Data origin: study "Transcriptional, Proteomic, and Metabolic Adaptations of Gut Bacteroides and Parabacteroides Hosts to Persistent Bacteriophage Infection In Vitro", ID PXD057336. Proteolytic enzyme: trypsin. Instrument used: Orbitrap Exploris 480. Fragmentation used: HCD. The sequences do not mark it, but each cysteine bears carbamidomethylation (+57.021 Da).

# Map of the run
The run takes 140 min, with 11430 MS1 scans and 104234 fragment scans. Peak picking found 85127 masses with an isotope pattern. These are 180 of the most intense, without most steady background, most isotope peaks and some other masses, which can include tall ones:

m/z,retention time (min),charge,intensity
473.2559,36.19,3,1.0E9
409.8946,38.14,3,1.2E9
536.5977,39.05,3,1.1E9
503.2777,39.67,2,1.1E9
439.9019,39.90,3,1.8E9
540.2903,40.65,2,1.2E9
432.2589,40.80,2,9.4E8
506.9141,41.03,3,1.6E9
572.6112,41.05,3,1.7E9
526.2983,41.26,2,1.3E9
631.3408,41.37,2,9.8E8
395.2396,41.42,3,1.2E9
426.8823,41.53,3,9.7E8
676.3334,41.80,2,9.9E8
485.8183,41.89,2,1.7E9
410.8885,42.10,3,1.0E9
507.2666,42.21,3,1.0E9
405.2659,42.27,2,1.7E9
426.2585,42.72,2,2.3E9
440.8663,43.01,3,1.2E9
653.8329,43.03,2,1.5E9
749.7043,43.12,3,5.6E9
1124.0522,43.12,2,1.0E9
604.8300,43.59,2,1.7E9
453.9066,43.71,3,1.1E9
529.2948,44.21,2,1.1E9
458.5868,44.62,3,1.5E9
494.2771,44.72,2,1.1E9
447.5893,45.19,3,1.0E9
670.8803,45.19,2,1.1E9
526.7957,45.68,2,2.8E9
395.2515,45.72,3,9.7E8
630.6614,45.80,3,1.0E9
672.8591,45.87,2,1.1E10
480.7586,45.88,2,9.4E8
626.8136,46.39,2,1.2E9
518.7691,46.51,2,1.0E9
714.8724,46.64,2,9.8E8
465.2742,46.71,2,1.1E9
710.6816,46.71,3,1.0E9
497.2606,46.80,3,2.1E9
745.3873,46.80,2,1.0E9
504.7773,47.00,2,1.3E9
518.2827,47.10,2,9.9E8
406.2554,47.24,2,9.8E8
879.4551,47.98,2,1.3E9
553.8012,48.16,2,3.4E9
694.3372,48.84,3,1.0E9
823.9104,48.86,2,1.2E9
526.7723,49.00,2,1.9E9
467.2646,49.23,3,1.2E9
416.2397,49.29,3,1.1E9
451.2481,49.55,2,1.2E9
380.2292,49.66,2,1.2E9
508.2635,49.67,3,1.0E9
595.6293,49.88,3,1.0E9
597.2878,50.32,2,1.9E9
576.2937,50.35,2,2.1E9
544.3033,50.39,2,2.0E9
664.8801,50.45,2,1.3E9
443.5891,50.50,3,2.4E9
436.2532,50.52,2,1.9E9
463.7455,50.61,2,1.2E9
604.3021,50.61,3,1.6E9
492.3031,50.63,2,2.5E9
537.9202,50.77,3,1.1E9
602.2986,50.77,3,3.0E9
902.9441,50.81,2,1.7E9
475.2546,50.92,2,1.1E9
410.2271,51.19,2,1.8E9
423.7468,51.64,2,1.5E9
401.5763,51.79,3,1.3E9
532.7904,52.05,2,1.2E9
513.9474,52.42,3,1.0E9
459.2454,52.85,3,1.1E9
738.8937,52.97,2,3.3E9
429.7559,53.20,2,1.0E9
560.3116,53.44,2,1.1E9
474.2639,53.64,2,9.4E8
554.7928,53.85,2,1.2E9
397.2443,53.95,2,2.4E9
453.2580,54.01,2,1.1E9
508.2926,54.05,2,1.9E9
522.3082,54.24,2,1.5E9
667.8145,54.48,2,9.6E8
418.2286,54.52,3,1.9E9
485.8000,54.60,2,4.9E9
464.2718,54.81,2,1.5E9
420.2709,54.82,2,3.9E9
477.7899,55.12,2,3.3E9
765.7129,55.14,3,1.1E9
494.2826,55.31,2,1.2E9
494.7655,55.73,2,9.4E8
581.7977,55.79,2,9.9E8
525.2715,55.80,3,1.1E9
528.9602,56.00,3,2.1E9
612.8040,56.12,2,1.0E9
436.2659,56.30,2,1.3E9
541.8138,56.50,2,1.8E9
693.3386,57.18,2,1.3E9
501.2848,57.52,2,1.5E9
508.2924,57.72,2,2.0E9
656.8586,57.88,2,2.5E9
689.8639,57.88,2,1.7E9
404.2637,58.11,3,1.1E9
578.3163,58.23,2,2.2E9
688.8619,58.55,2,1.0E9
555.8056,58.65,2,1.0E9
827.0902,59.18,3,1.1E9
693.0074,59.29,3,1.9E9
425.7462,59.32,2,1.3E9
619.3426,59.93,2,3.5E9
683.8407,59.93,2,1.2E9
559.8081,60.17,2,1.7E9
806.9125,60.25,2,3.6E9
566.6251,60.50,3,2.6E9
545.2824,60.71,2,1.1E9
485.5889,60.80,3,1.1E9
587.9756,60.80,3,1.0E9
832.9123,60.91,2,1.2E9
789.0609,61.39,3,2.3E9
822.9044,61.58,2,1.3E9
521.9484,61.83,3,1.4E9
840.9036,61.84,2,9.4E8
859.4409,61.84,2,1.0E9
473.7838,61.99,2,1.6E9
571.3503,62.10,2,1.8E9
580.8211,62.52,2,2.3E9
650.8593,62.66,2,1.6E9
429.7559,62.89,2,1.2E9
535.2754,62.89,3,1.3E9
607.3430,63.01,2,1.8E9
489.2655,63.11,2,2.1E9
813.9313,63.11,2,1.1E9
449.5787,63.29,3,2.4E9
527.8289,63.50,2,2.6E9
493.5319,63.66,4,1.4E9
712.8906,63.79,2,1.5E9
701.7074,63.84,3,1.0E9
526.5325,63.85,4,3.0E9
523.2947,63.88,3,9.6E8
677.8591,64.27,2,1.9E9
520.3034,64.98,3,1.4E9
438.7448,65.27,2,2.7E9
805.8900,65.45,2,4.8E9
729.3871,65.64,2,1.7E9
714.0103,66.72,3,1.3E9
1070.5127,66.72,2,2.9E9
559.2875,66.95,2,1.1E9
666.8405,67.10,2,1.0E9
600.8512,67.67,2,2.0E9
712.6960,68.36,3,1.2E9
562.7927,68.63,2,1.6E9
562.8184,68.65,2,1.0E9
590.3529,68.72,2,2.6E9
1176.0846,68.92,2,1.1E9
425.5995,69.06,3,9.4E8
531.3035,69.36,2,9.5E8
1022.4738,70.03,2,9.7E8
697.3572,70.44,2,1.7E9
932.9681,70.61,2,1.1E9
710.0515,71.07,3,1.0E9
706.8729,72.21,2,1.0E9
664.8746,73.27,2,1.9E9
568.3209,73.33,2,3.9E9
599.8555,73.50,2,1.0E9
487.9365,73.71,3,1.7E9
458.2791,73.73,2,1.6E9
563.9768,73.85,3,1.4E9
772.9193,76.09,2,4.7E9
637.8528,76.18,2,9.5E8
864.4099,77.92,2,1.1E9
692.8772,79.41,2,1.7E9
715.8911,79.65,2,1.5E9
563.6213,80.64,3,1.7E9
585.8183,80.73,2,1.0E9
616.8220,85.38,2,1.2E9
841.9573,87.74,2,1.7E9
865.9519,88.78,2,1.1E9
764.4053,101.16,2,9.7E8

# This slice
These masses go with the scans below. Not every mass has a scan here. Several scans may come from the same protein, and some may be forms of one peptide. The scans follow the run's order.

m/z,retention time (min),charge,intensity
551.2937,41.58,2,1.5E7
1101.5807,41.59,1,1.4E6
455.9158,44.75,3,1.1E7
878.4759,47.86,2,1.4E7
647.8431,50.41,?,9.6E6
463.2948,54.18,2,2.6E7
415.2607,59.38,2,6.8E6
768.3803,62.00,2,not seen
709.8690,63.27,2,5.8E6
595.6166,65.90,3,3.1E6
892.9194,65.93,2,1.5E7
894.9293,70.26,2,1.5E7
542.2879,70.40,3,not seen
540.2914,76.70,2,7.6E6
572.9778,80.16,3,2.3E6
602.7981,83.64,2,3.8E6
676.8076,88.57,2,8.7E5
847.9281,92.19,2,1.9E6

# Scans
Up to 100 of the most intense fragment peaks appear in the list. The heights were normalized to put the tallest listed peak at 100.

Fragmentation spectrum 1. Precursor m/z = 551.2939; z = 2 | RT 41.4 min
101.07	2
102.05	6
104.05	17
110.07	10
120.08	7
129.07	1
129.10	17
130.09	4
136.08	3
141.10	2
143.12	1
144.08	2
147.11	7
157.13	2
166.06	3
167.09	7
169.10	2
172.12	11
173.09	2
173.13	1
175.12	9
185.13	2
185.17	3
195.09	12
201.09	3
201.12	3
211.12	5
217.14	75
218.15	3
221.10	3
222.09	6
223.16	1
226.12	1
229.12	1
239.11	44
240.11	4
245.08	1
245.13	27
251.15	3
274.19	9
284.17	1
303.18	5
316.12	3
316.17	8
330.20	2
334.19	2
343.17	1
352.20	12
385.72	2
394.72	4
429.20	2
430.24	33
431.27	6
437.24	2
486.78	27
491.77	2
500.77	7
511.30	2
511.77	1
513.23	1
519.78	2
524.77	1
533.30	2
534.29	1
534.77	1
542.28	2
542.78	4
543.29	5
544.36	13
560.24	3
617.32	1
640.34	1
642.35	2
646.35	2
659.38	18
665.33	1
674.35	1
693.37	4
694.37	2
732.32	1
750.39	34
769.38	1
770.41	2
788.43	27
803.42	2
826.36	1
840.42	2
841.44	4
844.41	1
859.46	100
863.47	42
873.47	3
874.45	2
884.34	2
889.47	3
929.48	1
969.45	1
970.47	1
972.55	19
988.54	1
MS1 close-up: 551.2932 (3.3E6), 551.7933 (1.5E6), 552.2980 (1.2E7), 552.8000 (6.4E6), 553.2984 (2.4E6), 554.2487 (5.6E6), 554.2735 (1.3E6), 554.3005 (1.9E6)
Fragment annotation: y1+ 175.12 | y6+ 693.37 | y7+ 750.39 | y8+ 863.47 | y9++ 500.77 | b2+ 239.11 | b3+ 352.20 | y3-NH3+ 343.17 | b2-H2O+ 221.10 | b3-H2O+ 334.19 | a2+ 211.12 | precursor-H2O++ 542.28 | precursor-NH3++ 542.78 | imm H 110.07 | imm Y 136.08
Proposed sequence: THLGGYINAR
Reliability: high

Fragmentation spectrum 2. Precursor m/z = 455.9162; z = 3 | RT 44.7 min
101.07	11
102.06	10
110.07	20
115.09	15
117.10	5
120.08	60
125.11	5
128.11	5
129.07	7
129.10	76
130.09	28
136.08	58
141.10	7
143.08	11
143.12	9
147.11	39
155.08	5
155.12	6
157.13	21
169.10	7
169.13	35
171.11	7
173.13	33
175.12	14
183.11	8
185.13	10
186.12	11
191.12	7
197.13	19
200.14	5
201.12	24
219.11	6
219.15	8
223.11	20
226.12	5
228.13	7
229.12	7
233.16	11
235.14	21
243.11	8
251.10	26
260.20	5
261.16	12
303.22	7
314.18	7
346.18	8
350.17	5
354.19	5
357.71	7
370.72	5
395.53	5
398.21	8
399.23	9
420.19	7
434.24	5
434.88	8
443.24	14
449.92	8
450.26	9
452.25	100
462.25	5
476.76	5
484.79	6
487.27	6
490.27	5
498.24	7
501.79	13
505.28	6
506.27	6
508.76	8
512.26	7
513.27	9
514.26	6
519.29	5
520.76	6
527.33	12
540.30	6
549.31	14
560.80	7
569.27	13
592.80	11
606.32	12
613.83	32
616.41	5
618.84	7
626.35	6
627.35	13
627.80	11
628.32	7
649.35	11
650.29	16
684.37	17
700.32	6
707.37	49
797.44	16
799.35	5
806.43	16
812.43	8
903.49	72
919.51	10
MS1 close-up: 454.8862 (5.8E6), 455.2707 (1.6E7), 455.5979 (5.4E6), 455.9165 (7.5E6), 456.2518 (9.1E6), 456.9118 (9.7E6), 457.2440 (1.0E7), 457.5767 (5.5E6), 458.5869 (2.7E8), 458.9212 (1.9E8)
Fragment annotation: y1+ 175.12 | y2+ 303.22 | y4+ 519.29 | y5+ 606.32 | y6+ 707.37 | y6++ 354.19 | y7+ 806.43 | y8+ 903.49 | y8++ 452.25 | y9++ 501.79 | b2+ 201.12 | y8-H2O++ 443.24 | b2-H2O+ 183.11 | b3-H2O+ 346.18 | a2+ 173.13 | int SYV 350.17 | imm E 102.06 | imm Y 136.08
Proposed sequence: LSYVPVTSSEKR
Reliability: high

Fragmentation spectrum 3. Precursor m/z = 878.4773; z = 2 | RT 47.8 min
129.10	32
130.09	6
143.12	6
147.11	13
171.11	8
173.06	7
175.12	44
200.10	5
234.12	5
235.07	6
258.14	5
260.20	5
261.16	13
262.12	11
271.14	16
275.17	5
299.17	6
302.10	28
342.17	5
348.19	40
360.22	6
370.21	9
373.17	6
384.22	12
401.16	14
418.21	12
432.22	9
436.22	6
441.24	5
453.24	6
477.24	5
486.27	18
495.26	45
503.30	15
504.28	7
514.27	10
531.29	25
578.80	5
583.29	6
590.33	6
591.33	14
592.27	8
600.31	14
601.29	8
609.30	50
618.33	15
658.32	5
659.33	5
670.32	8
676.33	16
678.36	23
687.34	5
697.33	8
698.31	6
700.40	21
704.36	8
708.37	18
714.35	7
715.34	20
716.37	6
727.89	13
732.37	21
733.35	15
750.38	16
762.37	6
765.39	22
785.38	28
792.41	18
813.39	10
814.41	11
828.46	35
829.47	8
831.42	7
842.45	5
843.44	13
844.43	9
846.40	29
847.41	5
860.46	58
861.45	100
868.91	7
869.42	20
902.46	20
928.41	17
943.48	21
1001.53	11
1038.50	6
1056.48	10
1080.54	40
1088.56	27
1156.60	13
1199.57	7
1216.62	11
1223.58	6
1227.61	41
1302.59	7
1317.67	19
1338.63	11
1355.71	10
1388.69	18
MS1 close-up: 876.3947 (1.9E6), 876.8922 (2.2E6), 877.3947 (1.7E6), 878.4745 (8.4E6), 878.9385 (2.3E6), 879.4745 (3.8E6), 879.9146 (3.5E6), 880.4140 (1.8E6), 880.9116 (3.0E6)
Fragment annotation: none made
Proposed sequence: unassigned
Some peaks fit a peptide that may have been co-isolated: GDEVKFHDQPVSIER, charge 2, m/z 878.44; its peaks: b2+ 173.06 | y1+ 175.12 | b3+ 302.10 | b4+ 401.16 | b6+ 676.33 | y6+ 700.40 | b7+ 813.39 | y7+ 828.46 | b8+ 928.41 | y8+ 943.48 | b9+ 1056.48 | y9+ 1080.54 | y10+ 1227.61 | y11+ 1355.71

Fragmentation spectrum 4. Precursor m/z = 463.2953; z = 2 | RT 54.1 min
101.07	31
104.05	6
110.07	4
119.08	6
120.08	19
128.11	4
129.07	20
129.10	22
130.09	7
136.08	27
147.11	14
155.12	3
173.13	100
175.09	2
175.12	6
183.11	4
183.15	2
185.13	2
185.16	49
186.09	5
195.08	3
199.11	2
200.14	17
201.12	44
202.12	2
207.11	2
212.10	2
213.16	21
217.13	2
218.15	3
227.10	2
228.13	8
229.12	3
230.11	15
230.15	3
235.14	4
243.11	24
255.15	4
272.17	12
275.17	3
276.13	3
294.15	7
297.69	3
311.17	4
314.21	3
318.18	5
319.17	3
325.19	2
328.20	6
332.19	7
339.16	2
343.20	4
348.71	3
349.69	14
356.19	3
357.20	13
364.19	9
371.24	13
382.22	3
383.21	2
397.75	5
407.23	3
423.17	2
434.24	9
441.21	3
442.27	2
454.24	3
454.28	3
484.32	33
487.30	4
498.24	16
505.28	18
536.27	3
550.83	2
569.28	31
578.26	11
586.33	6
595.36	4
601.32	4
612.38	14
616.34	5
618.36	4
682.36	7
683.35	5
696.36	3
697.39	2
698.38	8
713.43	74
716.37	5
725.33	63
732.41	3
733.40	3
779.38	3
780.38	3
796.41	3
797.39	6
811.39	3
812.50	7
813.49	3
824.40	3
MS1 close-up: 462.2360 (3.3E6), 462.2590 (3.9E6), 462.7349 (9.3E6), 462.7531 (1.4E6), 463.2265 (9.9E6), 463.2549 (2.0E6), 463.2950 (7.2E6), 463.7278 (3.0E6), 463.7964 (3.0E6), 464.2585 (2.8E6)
Fragment annotation: y1+ 175.12 | y2+ 272.17 | y3+ 371.24 | y4+ 484.32 | y5+ 612.38 | y6+ 713.43 | y7+ 812.50 | b2+ 213.16 | b3+ 314.21 | b4+ 442.27 | y2-NH3+ 255.15 | y5-NH3+ 595.36 | y6-NH3++ 348.71 | y7-H2O++ 397.75 | a2+ 185.16 | int TQI-H2O 325.19 | int TQI 343.20 | imm Q 101.07
Proposed sequence: LVTQIVPR
Reliability: high
Probable co-eluting peptide: GANIAGFM(ox)K, charge 2, m/z 462.73; its peaks: b2+ 129.07 | y1+ 147.11 | b3+ 243.11 | y2+ 294.15 | b4+ 356.19 | y3+ 441.21 | y4+ 498.24 | y5+ 569.28 | y6+ 682.36

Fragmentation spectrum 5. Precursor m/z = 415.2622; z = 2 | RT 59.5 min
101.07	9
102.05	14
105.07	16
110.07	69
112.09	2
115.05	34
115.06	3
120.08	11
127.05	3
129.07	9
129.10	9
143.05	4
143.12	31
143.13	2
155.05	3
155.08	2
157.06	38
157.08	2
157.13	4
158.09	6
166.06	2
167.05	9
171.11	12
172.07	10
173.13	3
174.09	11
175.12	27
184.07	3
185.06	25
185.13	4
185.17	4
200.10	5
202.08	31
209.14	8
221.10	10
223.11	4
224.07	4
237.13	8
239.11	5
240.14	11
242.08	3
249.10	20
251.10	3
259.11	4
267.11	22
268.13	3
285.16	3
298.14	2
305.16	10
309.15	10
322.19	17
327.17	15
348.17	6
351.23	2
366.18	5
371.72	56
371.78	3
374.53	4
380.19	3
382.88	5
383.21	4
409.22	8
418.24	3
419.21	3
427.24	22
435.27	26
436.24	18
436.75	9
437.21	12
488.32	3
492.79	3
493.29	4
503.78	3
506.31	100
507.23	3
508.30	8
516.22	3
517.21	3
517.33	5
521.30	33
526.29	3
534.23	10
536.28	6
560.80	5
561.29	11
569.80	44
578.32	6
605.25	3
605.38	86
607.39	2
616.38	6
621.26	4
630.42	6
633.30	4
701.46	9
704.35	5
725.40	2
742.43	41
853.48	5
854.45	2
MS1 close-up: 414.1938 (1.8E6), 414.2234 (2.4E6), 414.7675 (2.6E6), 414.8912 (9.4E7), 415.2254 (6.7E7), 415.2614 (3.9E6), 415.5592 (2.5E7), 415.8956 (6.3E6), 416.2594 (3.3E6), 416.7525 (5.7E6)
Fragment annotation: none made
Proposed sequence: no peptide assigned
Some peaks fit a peptide that may have been co-isolated: SNGLEHVALFR, charge 3, m/z 414.89; its peaks: y1+ 175.12 | b2+ 202.08 | b3+ 259.11 | y2+ 322.19 | y3+ 435.27 | y4+ 506.31 | y5+ 605.38 | y6+ 742.43

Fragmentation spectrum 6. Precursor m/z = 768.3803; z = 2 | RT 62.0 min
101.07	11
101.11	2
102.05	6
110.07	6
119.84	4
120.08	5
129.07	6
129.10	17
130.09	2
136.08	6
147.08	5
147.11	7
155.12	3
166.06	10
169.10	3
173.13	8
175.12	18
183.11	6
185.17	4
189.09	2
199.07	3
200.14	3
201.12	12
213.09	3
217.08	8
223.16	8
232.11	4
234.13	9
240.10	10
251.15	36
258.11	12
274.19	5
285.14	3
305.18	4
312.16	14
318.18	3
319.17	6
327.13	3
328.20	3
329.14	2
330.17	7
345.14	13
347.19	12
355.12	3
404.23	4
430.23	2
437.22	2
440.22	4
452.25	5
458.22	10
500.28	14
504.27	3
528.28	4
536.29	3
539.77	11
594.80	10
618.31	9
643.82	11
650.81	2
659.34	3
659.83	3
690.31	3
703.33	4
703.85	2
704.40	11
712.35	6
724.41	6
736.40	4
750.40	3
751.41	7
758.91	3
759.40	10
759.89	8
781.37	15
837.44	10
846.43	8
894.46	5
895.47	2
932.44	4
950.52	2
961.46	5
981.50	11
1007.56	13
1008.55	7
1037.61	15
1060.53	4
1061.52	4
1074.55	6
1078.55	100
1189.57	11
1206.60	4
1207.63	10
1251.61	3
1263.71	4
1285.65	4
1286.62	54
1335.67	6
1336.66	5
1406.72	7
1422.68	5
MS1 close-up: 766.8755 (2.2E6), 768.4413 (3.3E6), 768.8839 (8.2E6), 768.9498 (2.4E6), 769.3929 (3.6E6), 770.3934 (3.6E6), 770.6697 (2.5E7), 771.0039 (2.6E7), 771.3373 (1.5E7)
Fragment annotation: y1+ 147.11 | y4+ 504.27 | y5+ 618.31 | y6+ 781.37 | y7+ 894.46 | y8+ 981.50 | y9+ 1078.55 | y9++ 539.77 | y10+ 1206.60 | y12+ 1422.68 | b2+ 201.12 | b3+ 330.17 | b4+ 458.22 | y1-H2O+ 129.10 | y1-NH3+ 130.09 | y9-H2O+ 1060.53 | y9-NH3+ 1061.52 | y10-NH3+ 1189.57 | y10-H2O++ 594.80 | y12-NH3++ 703.33 | b2-H2O+ 183.11 | b3-H2O+ 312.16 | b4-H2O+ 440.22 | a2+ 173.13 | a4+ 430.23 | int SEQ-H2O 327.13 | int SEQ 345.14 | int PSLYND 690.31 | imm Q 101.07 | imm K 101.11 | imm E 102.05 | imm Y 136.08
Proposed sequence: ISEQPSLYNDLEK
Reliability: high

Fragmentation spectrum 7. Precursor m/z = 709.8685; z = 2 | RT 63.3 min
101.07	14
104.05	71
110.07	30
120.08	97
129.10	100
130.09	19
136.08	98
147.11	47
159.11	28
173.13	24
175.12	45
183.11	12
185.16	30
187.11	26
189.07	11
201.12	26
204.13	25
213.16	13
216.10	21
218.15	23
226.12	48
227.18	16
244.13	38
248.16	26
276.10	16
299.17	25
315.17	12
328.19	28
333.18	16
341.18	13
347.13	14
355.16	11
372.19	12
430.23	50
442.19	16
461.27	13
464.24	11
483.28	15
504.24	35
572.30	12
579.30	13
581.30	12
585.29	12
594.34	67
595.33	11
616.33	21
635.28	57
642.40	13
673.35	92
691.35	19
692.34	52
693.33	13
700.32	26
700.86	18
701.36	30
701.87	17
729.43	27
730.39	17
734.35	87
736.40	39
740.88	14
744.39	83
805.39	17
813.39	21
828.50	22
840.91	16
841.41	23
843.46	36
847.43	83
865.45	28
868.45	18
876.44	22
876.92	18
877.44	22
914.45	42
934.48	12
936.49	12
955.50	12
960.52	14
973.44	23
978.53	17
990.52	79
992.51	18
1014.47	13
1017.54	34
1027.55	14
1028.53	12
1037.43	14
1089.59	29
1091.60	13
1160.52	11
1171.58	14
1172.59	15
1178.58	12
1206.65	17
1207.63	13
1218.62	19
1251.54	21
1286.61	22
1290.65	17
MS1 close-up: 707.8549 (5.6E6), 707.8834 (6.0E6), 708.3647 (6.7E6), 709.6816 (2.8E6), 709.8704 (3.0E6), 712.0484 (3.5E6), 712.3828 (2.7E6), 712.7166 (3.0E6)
Fragment annotation: y1+ 147.11 | y2+ 204.13 | y3+ 333.18 | y5+ 504.24 | y6+ 635.28 | y7+ 734.35 | y8+ 847.43 | y9+ 960.52 | y10+ 1017.54 | y12+ 1218.62 | b2+ 201.12 | b6+ 572.30 | y1-H2O+ 129.10 | y1-NH3+ 130.09 | y2-NH3+ 187.11 | y3-H2O+ 315.17 | b2-H2O+ 183.11 | b5-NH3+ 442.19 | b10-NH3+ 955.50 | a2+ 173.13 | precursor-H2O++ 700.86 | precursor-NH3++ 701.36 | int SNGL 372.19 | imm M 104.05
Proposed sequence: LSSNGLIVMGNEGK
Reliability: high
Probable co-eluting peptide: VSGMAAEGGNYVFVAPDKEGK, charge 3, m/z 709.34; its peaks: b3+ 244.13 | y4+ 461.27 | y6+ 673.35 | y7+ 744.39 | y8+ 843.46 | y9+ 990.52 | b11+ 1037.43 | y10+ 1089.59

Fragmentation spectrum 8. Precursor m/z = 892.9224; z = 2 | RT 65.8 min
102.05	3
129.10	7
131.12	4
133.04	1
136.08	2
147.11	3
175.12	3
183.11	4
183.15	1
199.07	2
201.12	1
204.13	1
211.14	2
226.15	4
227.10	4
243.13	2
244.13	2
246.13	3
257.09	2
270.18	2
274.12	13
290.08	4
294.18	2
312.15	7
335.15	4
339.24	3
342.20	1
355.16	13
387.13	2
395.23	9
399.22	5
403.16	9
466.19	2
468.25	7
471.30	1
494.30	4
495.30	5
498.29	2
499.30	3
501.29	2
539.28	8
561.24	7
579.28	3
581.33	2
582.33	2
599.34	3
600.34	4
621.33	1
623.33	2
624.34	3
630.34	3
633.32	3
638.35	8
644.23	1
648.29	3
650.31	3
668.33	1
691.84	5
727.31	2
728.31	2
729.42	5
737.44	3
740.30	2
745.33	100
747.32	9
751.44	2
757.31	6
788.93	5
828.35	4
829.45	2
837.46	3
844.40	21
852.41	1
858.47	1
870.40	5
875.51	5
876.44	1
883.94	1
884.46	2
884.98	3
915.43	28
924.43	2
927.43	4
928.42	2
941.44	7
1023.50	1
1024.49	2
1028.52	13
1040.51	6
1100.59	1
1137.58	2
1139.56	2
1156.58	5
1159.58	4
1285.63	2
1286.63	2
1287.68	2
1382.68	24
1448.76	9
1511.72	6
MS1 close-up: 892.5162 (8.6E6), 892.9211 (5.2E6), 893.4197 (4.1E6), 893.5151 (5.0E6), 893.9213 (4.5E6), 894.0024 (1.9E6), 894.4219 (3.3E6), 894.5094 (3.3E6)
Fragment annotation: y1+ 175.12 | y2+ 335.15 | y4+ 561.24 | y6+ 745.33 | y7+ 844.40 | y8+ 915.43 | y9+ 1028.52 | y10+ 1156.58 | y12+ 1382.68 | y12++ 691.84 | y13+ 1511.72 | b2+ 274.12 | b3+ 403.16 | b6+ 757.31 | b7+ 870.40 | b8+ 941.44 | b9+ 1040.51 | y6-H2O+ 727.31 | y6-NH3+ 728.31 | y10-NH3+ 1139.56 | b6-NH3+ 740.30 | a2+ 246.13 | int EP 227.10 | int CE 290.08 | int PEQ 355.16 | int CEP 387.13 | int PEQL 468.25 | int PEQLA 539.28 | int PEQLAV 638.35 | imm E 102.05 | imm C(cam) 133.04
Proposed sequence: ICEPEQLAVPSPECR
Reliability: high

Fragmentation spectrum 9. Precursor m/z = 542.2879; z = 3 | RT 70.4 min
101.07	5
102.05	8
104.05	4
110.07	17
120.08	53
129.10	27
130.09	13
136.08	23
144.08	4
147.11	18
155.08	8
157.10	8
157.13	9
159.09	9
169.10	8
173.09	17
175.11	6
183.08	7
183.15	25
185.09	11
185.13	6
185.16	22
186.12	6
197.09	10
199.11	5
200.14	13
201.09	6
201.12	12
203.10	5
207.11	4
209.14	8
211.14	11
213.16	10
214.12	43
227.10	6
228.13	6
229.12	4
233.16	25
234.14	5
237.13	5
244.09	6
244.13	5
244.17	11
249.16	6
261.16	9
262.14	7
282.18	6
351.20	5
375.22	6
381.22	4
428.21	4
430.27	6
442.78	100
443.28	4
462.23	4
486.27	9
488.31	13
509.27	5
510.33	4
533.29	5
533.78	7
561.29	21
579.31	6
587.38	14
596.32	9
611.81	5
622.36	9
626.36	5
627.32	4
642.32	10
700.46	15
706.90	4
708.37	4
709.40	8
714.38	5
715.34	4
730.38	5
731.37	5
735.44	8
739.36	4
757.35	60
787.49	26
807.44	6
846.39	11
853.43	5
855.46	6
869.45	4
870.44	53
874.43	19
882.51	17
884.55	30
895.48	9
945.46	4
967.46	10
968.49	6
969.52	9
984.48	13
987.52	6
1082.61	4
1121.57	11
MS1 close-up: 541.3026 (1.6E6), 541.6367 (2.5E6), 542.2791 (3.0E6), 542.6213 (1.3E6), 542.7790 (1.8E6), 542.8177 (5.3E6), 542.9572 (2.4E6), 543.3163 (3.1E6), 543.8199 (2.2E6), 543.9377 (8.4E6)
Fragment annotation: y1+ 147.11 | y2+ 244.17 | y3+ 381.22 | y5+ 596.32 | y6+ 709.40 | y7+ 895.48 | y9+ 1121.57 | y9++ 561.29 | y10++ 611.81 | b2+ 261.16 | b7+ 730.38 | y1-H2O+ 129.10 | y1-NH3+ 130.09 | b5-H2O+ 486.27 | a2+ 233.16 | int AAT 244.13 | imm Q 101.07 | imm E 102.05 | imm H 110.07 | imm F 120.08 | imm W 159.09
Proposed sequence: FLAATPEWLSQHPK
Reliability: high
Probable co-eluting peptide: EAPSLVLIDK, charge 2, m/z 542.82; its peaks: b2+ 201.09 | y2+ 262.14 | y3+ 375.22 | y4+ 488.31 | y5+ 587.38 | y6+ 700.46 | y7+ 787.49 | y8+ 884.55

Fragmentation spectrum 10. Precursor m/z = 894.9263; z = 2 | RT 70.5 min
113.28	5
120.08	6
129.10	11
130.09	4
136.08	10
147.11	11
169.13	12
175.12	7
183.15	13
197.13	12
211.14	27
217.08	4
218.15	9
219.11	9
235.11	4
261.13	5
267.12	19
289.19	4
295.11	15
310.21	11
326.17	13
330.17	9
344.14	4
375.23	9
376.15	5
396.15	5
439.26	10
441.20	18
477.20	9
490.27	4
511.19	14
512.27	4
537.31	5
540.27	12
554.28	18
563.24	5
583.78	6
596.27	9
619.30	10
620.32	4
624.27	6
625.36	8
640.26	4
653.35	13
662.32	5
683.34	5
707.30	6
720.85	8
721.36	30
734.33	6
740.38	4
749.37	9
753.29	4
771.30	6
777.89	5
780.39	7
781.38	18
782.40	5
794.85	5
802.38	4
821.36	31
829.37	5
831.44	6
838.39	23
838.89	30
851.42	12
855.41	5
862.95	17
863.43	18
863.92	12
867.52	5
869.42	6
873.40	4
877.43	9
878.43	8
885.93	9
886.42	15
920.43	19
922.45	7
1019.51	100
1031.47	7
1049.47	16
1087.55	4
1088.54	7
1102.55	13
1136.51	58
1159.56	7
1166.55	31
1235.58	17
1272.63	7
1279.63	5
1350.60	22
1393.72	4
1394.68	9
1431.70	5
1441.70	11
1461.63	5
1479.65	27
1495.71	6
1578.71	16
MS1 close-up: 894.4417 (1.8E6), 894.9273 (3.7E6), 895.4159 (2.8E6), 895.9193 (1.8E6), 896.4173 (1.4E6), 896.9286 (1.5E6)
Fragment annotation: y1+ 175.12 | y3+ 375.23 | y4+ 490.27 | y5+ 619.30 | y6+ 734.33 | y7+ 821.36 | y8+ 920.43 | y9+ 1049.47 | y10+ 1136.51 | y11+ 1235.58 | y12+ 1350.60 | y13+ 1479.65 | y14+ 1578.71 | y15++ 838.39 | b2+ 211.14 | b3+ 310.21 | b4+ 439.26 | b5+ 554.28 | b6+ 653.35 | b7+ 740.38 | b8+ 869.42 | y9-H2O+ 1031.47 | y13-H2O+ 1461.63 | b8-H2O+ 851.42 | a2+ 183.15 | precursor-NH3++ 886.42 | int PVE 326.17 | int VED 344.14 | int PVED 441.20 | int PVEDV 540.27 | y15++ isotope 838.89
Proposed sequence: LPVEDVSEVSDEDLSR
Reliability: high
Probable co-eluting peptide: YMTDIM(ox)PAANETFAAK, charge 2, m/z 895.40; its peaks: y1+ 147.11 | y2+ 218.15 | y3+ 289.19 | b2+ 295.11 | b4+ 511.19 | y5+ 537.31 | b5+ 624.27 | b6+ 771.30 | y7+ 780.39 | y10+ 1019.51 | y11+ 1166.55 | y14+ 1495.71

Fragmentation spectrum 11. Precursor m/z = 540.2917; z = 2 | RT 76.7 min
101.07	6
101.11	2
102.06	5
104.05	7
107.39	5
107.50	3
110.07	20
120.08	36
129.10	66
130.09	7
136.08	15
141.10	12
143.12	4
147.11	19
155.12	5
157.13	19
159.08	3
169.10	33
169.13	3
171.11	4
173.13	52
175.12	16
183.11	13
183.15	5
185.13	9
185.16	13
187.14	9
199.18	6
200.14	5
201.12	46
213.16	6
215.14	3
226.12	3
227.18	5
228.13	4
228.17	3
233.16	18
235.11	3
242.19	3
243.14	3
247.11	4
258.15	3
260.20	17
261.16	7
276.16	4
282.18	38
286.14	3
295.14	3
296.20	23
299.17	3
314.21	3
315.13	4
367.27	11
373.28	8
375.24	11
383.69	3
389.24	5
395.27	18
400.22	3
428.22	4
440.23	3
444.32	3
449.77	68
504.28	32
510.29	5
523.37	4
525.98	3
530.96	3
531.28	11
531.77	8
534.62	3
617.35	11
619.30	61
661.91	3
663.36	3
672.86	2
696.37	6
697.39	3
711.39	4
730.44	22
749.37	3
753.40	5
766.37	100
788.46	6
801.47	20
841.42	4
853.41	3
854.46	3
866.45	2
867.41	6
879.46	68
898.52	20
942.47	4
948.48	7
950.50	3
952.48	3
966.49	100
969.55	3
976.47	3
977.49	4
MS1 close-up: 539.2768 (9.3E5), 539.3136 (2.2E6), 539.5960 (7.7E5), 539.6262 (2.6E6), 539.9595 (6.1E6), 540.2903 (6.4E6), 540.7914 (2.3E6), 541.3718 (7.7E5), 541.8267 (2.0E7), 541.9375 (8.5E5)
Fragment annotation: y1+ 175.12 | y3+ 375.24 | y4+ 504.28 | y5+ 619.30 | y6+ 766.37 | y6++ 383.69 | y7+ 879.46 | y7++ 440.23 | y8+ 966.49 | b2+ 201.12 | b3+ 314.21 | y8-H2O+ 948.48 | b2-H2O+ 183.11 | b3-H2O+ 296.20 | a2+ 173.13 | int LF-CO 233.16 | int LF 261.16 | imm E 102.06 | imm F 120.08
Proposed sequence: ISLFDESIR
Reliability: high

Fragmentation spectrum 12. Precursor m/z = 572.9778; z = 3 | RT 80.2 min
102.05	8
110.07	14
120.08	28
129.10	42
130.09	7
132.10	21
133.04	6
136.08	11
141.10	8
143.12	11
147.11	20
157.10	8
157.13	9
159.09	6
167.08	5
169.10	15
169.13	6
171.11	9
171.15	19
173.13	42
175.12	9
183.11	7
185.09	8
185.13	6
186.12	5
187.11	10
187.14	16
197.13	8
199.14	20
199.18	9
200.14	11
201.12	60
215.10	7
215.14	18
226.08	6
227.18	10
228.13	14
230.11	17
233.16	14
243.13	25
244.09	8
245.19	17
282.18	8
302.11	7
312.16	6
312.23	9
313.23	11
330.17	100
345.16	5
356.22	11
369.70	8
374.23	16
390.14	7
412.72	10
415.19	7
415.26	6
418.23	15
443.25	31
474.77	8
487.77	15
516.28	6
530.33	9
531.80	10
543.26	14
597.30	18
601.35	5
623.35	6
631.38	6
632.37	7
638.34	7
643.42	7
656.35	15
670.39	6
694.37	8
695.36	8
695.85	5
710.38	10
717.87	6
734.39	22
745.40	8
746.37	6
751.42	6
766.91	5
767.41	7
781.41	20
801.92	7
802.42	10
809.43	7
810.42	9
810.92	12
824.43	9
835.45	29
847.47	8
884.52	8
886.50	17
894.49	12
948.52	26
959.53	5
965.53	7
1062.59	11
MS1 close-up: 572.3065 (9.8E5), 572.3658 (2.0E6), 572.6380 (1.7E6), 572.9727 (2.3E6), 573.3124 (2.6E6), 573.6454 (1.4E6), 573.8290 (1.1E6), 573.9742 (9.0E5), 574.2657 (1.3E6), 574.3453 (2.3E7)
Fragment annotation: none made
Proposed sequence: unidentified

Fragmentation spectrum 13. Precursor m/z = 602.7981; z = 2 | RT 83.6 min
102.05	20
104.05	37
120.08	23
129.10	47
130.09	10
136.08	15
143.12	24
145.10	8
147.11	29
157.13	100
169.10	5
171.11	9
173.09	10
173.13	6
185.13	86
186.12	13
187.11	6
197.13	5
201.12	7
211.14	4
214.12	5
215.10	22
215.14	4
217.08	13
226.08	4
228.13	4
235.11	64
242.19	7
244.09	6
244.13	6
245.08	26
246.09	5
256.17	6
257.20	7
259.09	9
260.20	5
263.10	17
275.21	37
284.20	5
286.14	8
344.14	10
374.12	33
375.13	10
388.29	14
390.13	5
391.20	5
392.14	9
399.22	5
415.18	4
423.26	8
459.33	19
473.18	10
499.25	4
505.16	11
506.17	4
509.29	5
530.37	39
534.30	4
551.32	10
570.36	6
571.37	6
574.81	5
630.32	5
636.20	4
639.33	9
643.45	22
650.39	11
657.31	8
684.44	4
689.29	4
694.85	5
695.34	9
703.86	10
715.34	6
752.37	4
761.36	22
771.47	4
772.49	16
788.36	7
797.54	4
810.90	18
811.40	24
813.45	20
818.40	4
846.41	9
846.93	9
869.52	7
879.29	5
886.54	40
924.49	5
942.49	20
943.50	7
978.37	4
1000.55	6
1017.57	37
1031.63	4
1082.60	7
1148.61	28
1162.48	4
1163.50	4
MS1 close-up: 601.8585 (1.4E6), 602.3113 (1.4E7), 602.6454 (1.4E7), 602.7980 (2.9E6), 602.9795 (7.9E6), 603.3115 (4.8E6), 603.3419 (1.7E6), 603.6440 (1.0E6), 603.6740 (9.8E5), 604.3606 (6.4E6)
Fragment annotation: y1+ 147.11 | y2+ 260.20 | y3+ 423.26 | y4+ 551.32 | y5+ 650.39 | y6+ 813.45 | y7+ 942.49 | b2+ 263.10 | b3+ 392.14 | y1-H2O+ 129.10 | y1-NH3+ 130.09 | y2-H2O+ 242.19 | y4-NH3+ 534.30 | y7-H2O+ 924.49 | a2+ 235.11 | imm E 102.05 | imm F 120.08 | imm Y 136.08
Proposed sequence: DFEYVQYLK
Reliability: high
Probable co-eluting peptide: LAVDEEMMNEIAAIKK, charge 3, m/z 602.31; its peaks: b2+ 185.13 | y2+ 275.21 | b3+ 284.20 | y3+ 388.29 | b4+ 399.22 | y4+ 459.33 | y5+ 530.37 | y6+ 643.45 | b6+ 657.31 | y7+ 772.49 | b7+ 788.36 | y8+ 886.54 | y9+ 1017.57 | y10+ 1148.61

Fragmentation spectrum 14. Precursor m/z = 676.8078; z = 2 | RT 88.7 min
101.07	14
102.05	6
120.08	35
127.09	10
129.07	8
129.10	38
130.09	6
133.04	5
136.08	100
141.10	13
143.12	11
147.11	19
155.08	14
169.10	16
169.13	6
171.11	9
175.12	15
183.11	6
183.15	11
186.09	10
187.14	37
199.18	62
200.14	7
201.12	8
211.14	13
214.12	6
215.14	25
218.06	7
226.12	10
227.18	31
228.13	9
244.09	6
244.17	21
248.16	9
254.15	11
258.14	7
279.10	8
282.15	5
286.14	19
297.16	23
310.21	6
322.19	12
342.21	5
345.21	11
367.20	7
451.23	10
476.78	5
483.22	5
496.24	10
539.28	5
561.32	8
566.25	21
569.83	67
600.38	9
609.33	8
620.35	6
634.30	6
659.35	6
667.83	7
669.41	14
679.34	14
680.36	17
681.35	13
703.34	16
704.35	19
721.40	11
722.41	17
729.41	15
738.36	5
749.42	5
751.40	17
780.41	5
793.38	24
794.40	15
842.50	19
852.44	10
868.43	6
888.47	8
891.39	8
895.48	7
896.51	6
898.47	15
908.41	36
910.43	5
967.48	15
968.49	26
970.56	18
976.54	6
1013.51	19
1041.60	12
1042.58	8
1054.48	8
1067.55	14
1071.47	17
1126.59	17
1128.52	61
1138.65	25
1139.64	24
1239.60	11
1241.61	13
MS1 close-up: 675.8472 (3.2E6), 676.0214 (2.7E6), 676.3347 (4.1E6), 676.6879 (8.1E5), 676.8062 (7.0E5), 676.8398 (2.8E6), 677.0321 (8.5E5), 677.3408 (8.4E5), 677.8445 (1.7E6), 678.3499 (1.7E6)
Fragment annotation: y1+ 175.12 | y2+ 322.19 | y3+ 451.23 | y4+ 566.25 | y5+ 679.34 | y6+ 793.38 | y7+ 908.41 | y8+ 1071.47 | b3+ 282.15 | y7-NH3+ 891.39 | a2+ 155.08 | a3+ 254.15 | imm Q 101.07 | imm E 102.05 | imm F 120.08 | imm Y 136.08
Proposed sequence: (pyro)-QAVYDNIDEFR
Reliability: high
Probable co-eluting peptide: ITPAQLEAAITPK, charge 2, m/z 676.90; its peaks: y1+ 147.11 | b2+ 215.14 | y2+ 244.17 | y3+ 345.21 | y6+ 600.38 | y7+ 729.41 | y8+ 842.50 | b9+ 895.48 | y9+ 970.56 | y10+ 1041.60 | y11+ 1138.65

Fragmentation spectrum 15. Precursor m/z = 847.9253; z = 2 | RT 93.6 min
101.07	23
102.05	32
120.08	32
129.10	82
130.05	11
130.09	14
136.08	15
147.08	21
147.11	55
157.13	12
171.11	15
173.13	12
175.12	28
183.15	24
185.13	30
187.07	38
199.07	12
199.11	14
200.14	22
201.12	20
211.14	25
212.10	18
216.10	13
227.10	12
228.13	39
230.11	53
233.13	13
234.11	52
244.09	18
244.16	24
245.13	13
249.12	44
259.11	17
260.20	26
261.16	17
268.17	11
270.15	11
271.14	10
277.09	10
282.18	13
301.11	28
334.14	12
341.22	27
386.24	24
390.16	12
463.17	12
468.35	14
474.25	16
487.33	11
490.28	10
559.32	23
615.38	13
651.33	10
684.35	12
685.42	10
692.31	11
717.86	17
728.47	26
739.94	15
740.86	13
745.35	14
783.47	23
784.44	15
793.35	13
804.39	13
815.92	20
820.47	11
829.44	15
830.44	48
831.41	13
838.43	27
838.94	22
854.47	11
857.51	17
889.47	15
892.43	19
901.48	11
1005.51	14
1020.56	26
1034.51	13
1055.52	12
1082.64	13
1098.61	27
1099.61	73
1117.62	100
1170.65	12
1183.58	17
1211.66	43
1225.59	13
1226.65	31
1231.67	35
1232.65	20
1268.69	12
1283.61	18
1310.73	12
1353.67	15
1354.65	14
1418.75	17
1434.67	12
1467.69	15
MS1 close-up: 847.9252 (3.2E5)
Fragment annotation: none made
Proposed sequence: unidentified
Some peaks fit a peptide that may have been co-isolated: EFGENPYELQNILK, charge 2, m/z 847.43; its peaks: y1+ 147.11 | y2+ 260.20 | b3+ 334.14 | y4+ 487.33 | y5+ 615.38 | y6+ 728.47 | y7+ 857.51 | y9+ 1117.62 | y10+ 1231.67

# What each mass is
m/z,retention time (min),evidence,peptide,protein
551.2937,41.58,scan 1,THLGGYINAR,TIGR02453 family protein (A0A139LI49)
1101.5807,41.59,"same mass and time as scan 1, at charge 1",THLGGYINAR,TIGR02453 family protein (A0A139LI49)
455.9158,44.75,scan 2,LSYVPVTSSEKR,Peptidase M16 inactive domain protein (A0A6N2U8J3)
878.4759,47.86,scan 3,not assigned,-
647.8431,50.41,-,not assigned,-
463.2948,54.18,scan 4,LVTQIVPR,murQ
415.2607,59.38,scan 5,not assigned,-
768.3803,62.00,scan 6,ISEQPSLYNDLEK,murQ
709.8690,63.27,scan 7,LSSNGLIVMGNEGK,RNA methyltransferase (A0A415AG54)
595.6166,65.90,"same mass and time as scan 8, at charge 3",ICEPEQLAVPSPECR,Peptidase M16 inactive domain protein (A0A6N2U8J3)
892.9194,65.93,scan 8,ICEPEQLAVPSPECR,Peptidase M16 inactive domain protein (A0A6N2U8J3)
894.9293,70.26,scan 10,LPVEDVSEVSDEDLSR,RNA methyltransferase (A0A415AG54)
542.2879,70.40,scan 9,FLAATPEWLSQHPK,RNA methyltransferase (A0A415AG54)
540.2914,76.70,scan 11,ISLFDESIR,TIGR02453 family protein (A0A139LI49)
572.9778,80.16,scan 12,not assigned,-
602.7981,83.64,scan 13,DFEYVQYLK,TIGR02453 family protein (A0A139LI49)
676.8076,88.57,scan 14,(pyro)-QAVYDNIDEFR,TIGR02453 family protein (A0A139LI49)
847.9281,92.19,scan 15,not assigned,-

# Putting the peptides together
- Scans 1, 11, 13 and 14: 4 peptides of TIGR02453 family protein (HMPREF2531_02227, A0A139LI49, Bacteroides intestinalis). These scans cover residues 83-91, 117-126, 163-173 and 203-211 of its 257 residues.
- Scans 2 and 8: 2 peptides of Peptidase M16 inactive domain protein (BILFYP9_01845, A0A6N2U8J3, Bacteroides intestinalis). These scans cover residues 10-24 and 235-246 of its 429 residues.
- Scans 4 and 6: 2 peptides of N-acetylmuramic acid 6-phosphate etherase (murQ, A0A139KUQ4, Bacteroides intestinalis). These scans cover residues 6-18 and 49-56 of its 273 residues.
- Scans 7, 9 and 10: 3 peptides of RNA methyltransferase (DWX27_04875, A0A415AG54, Bacteroides intestinalis). These scans cover residues 45-74 and 191-204 of its 253 residues.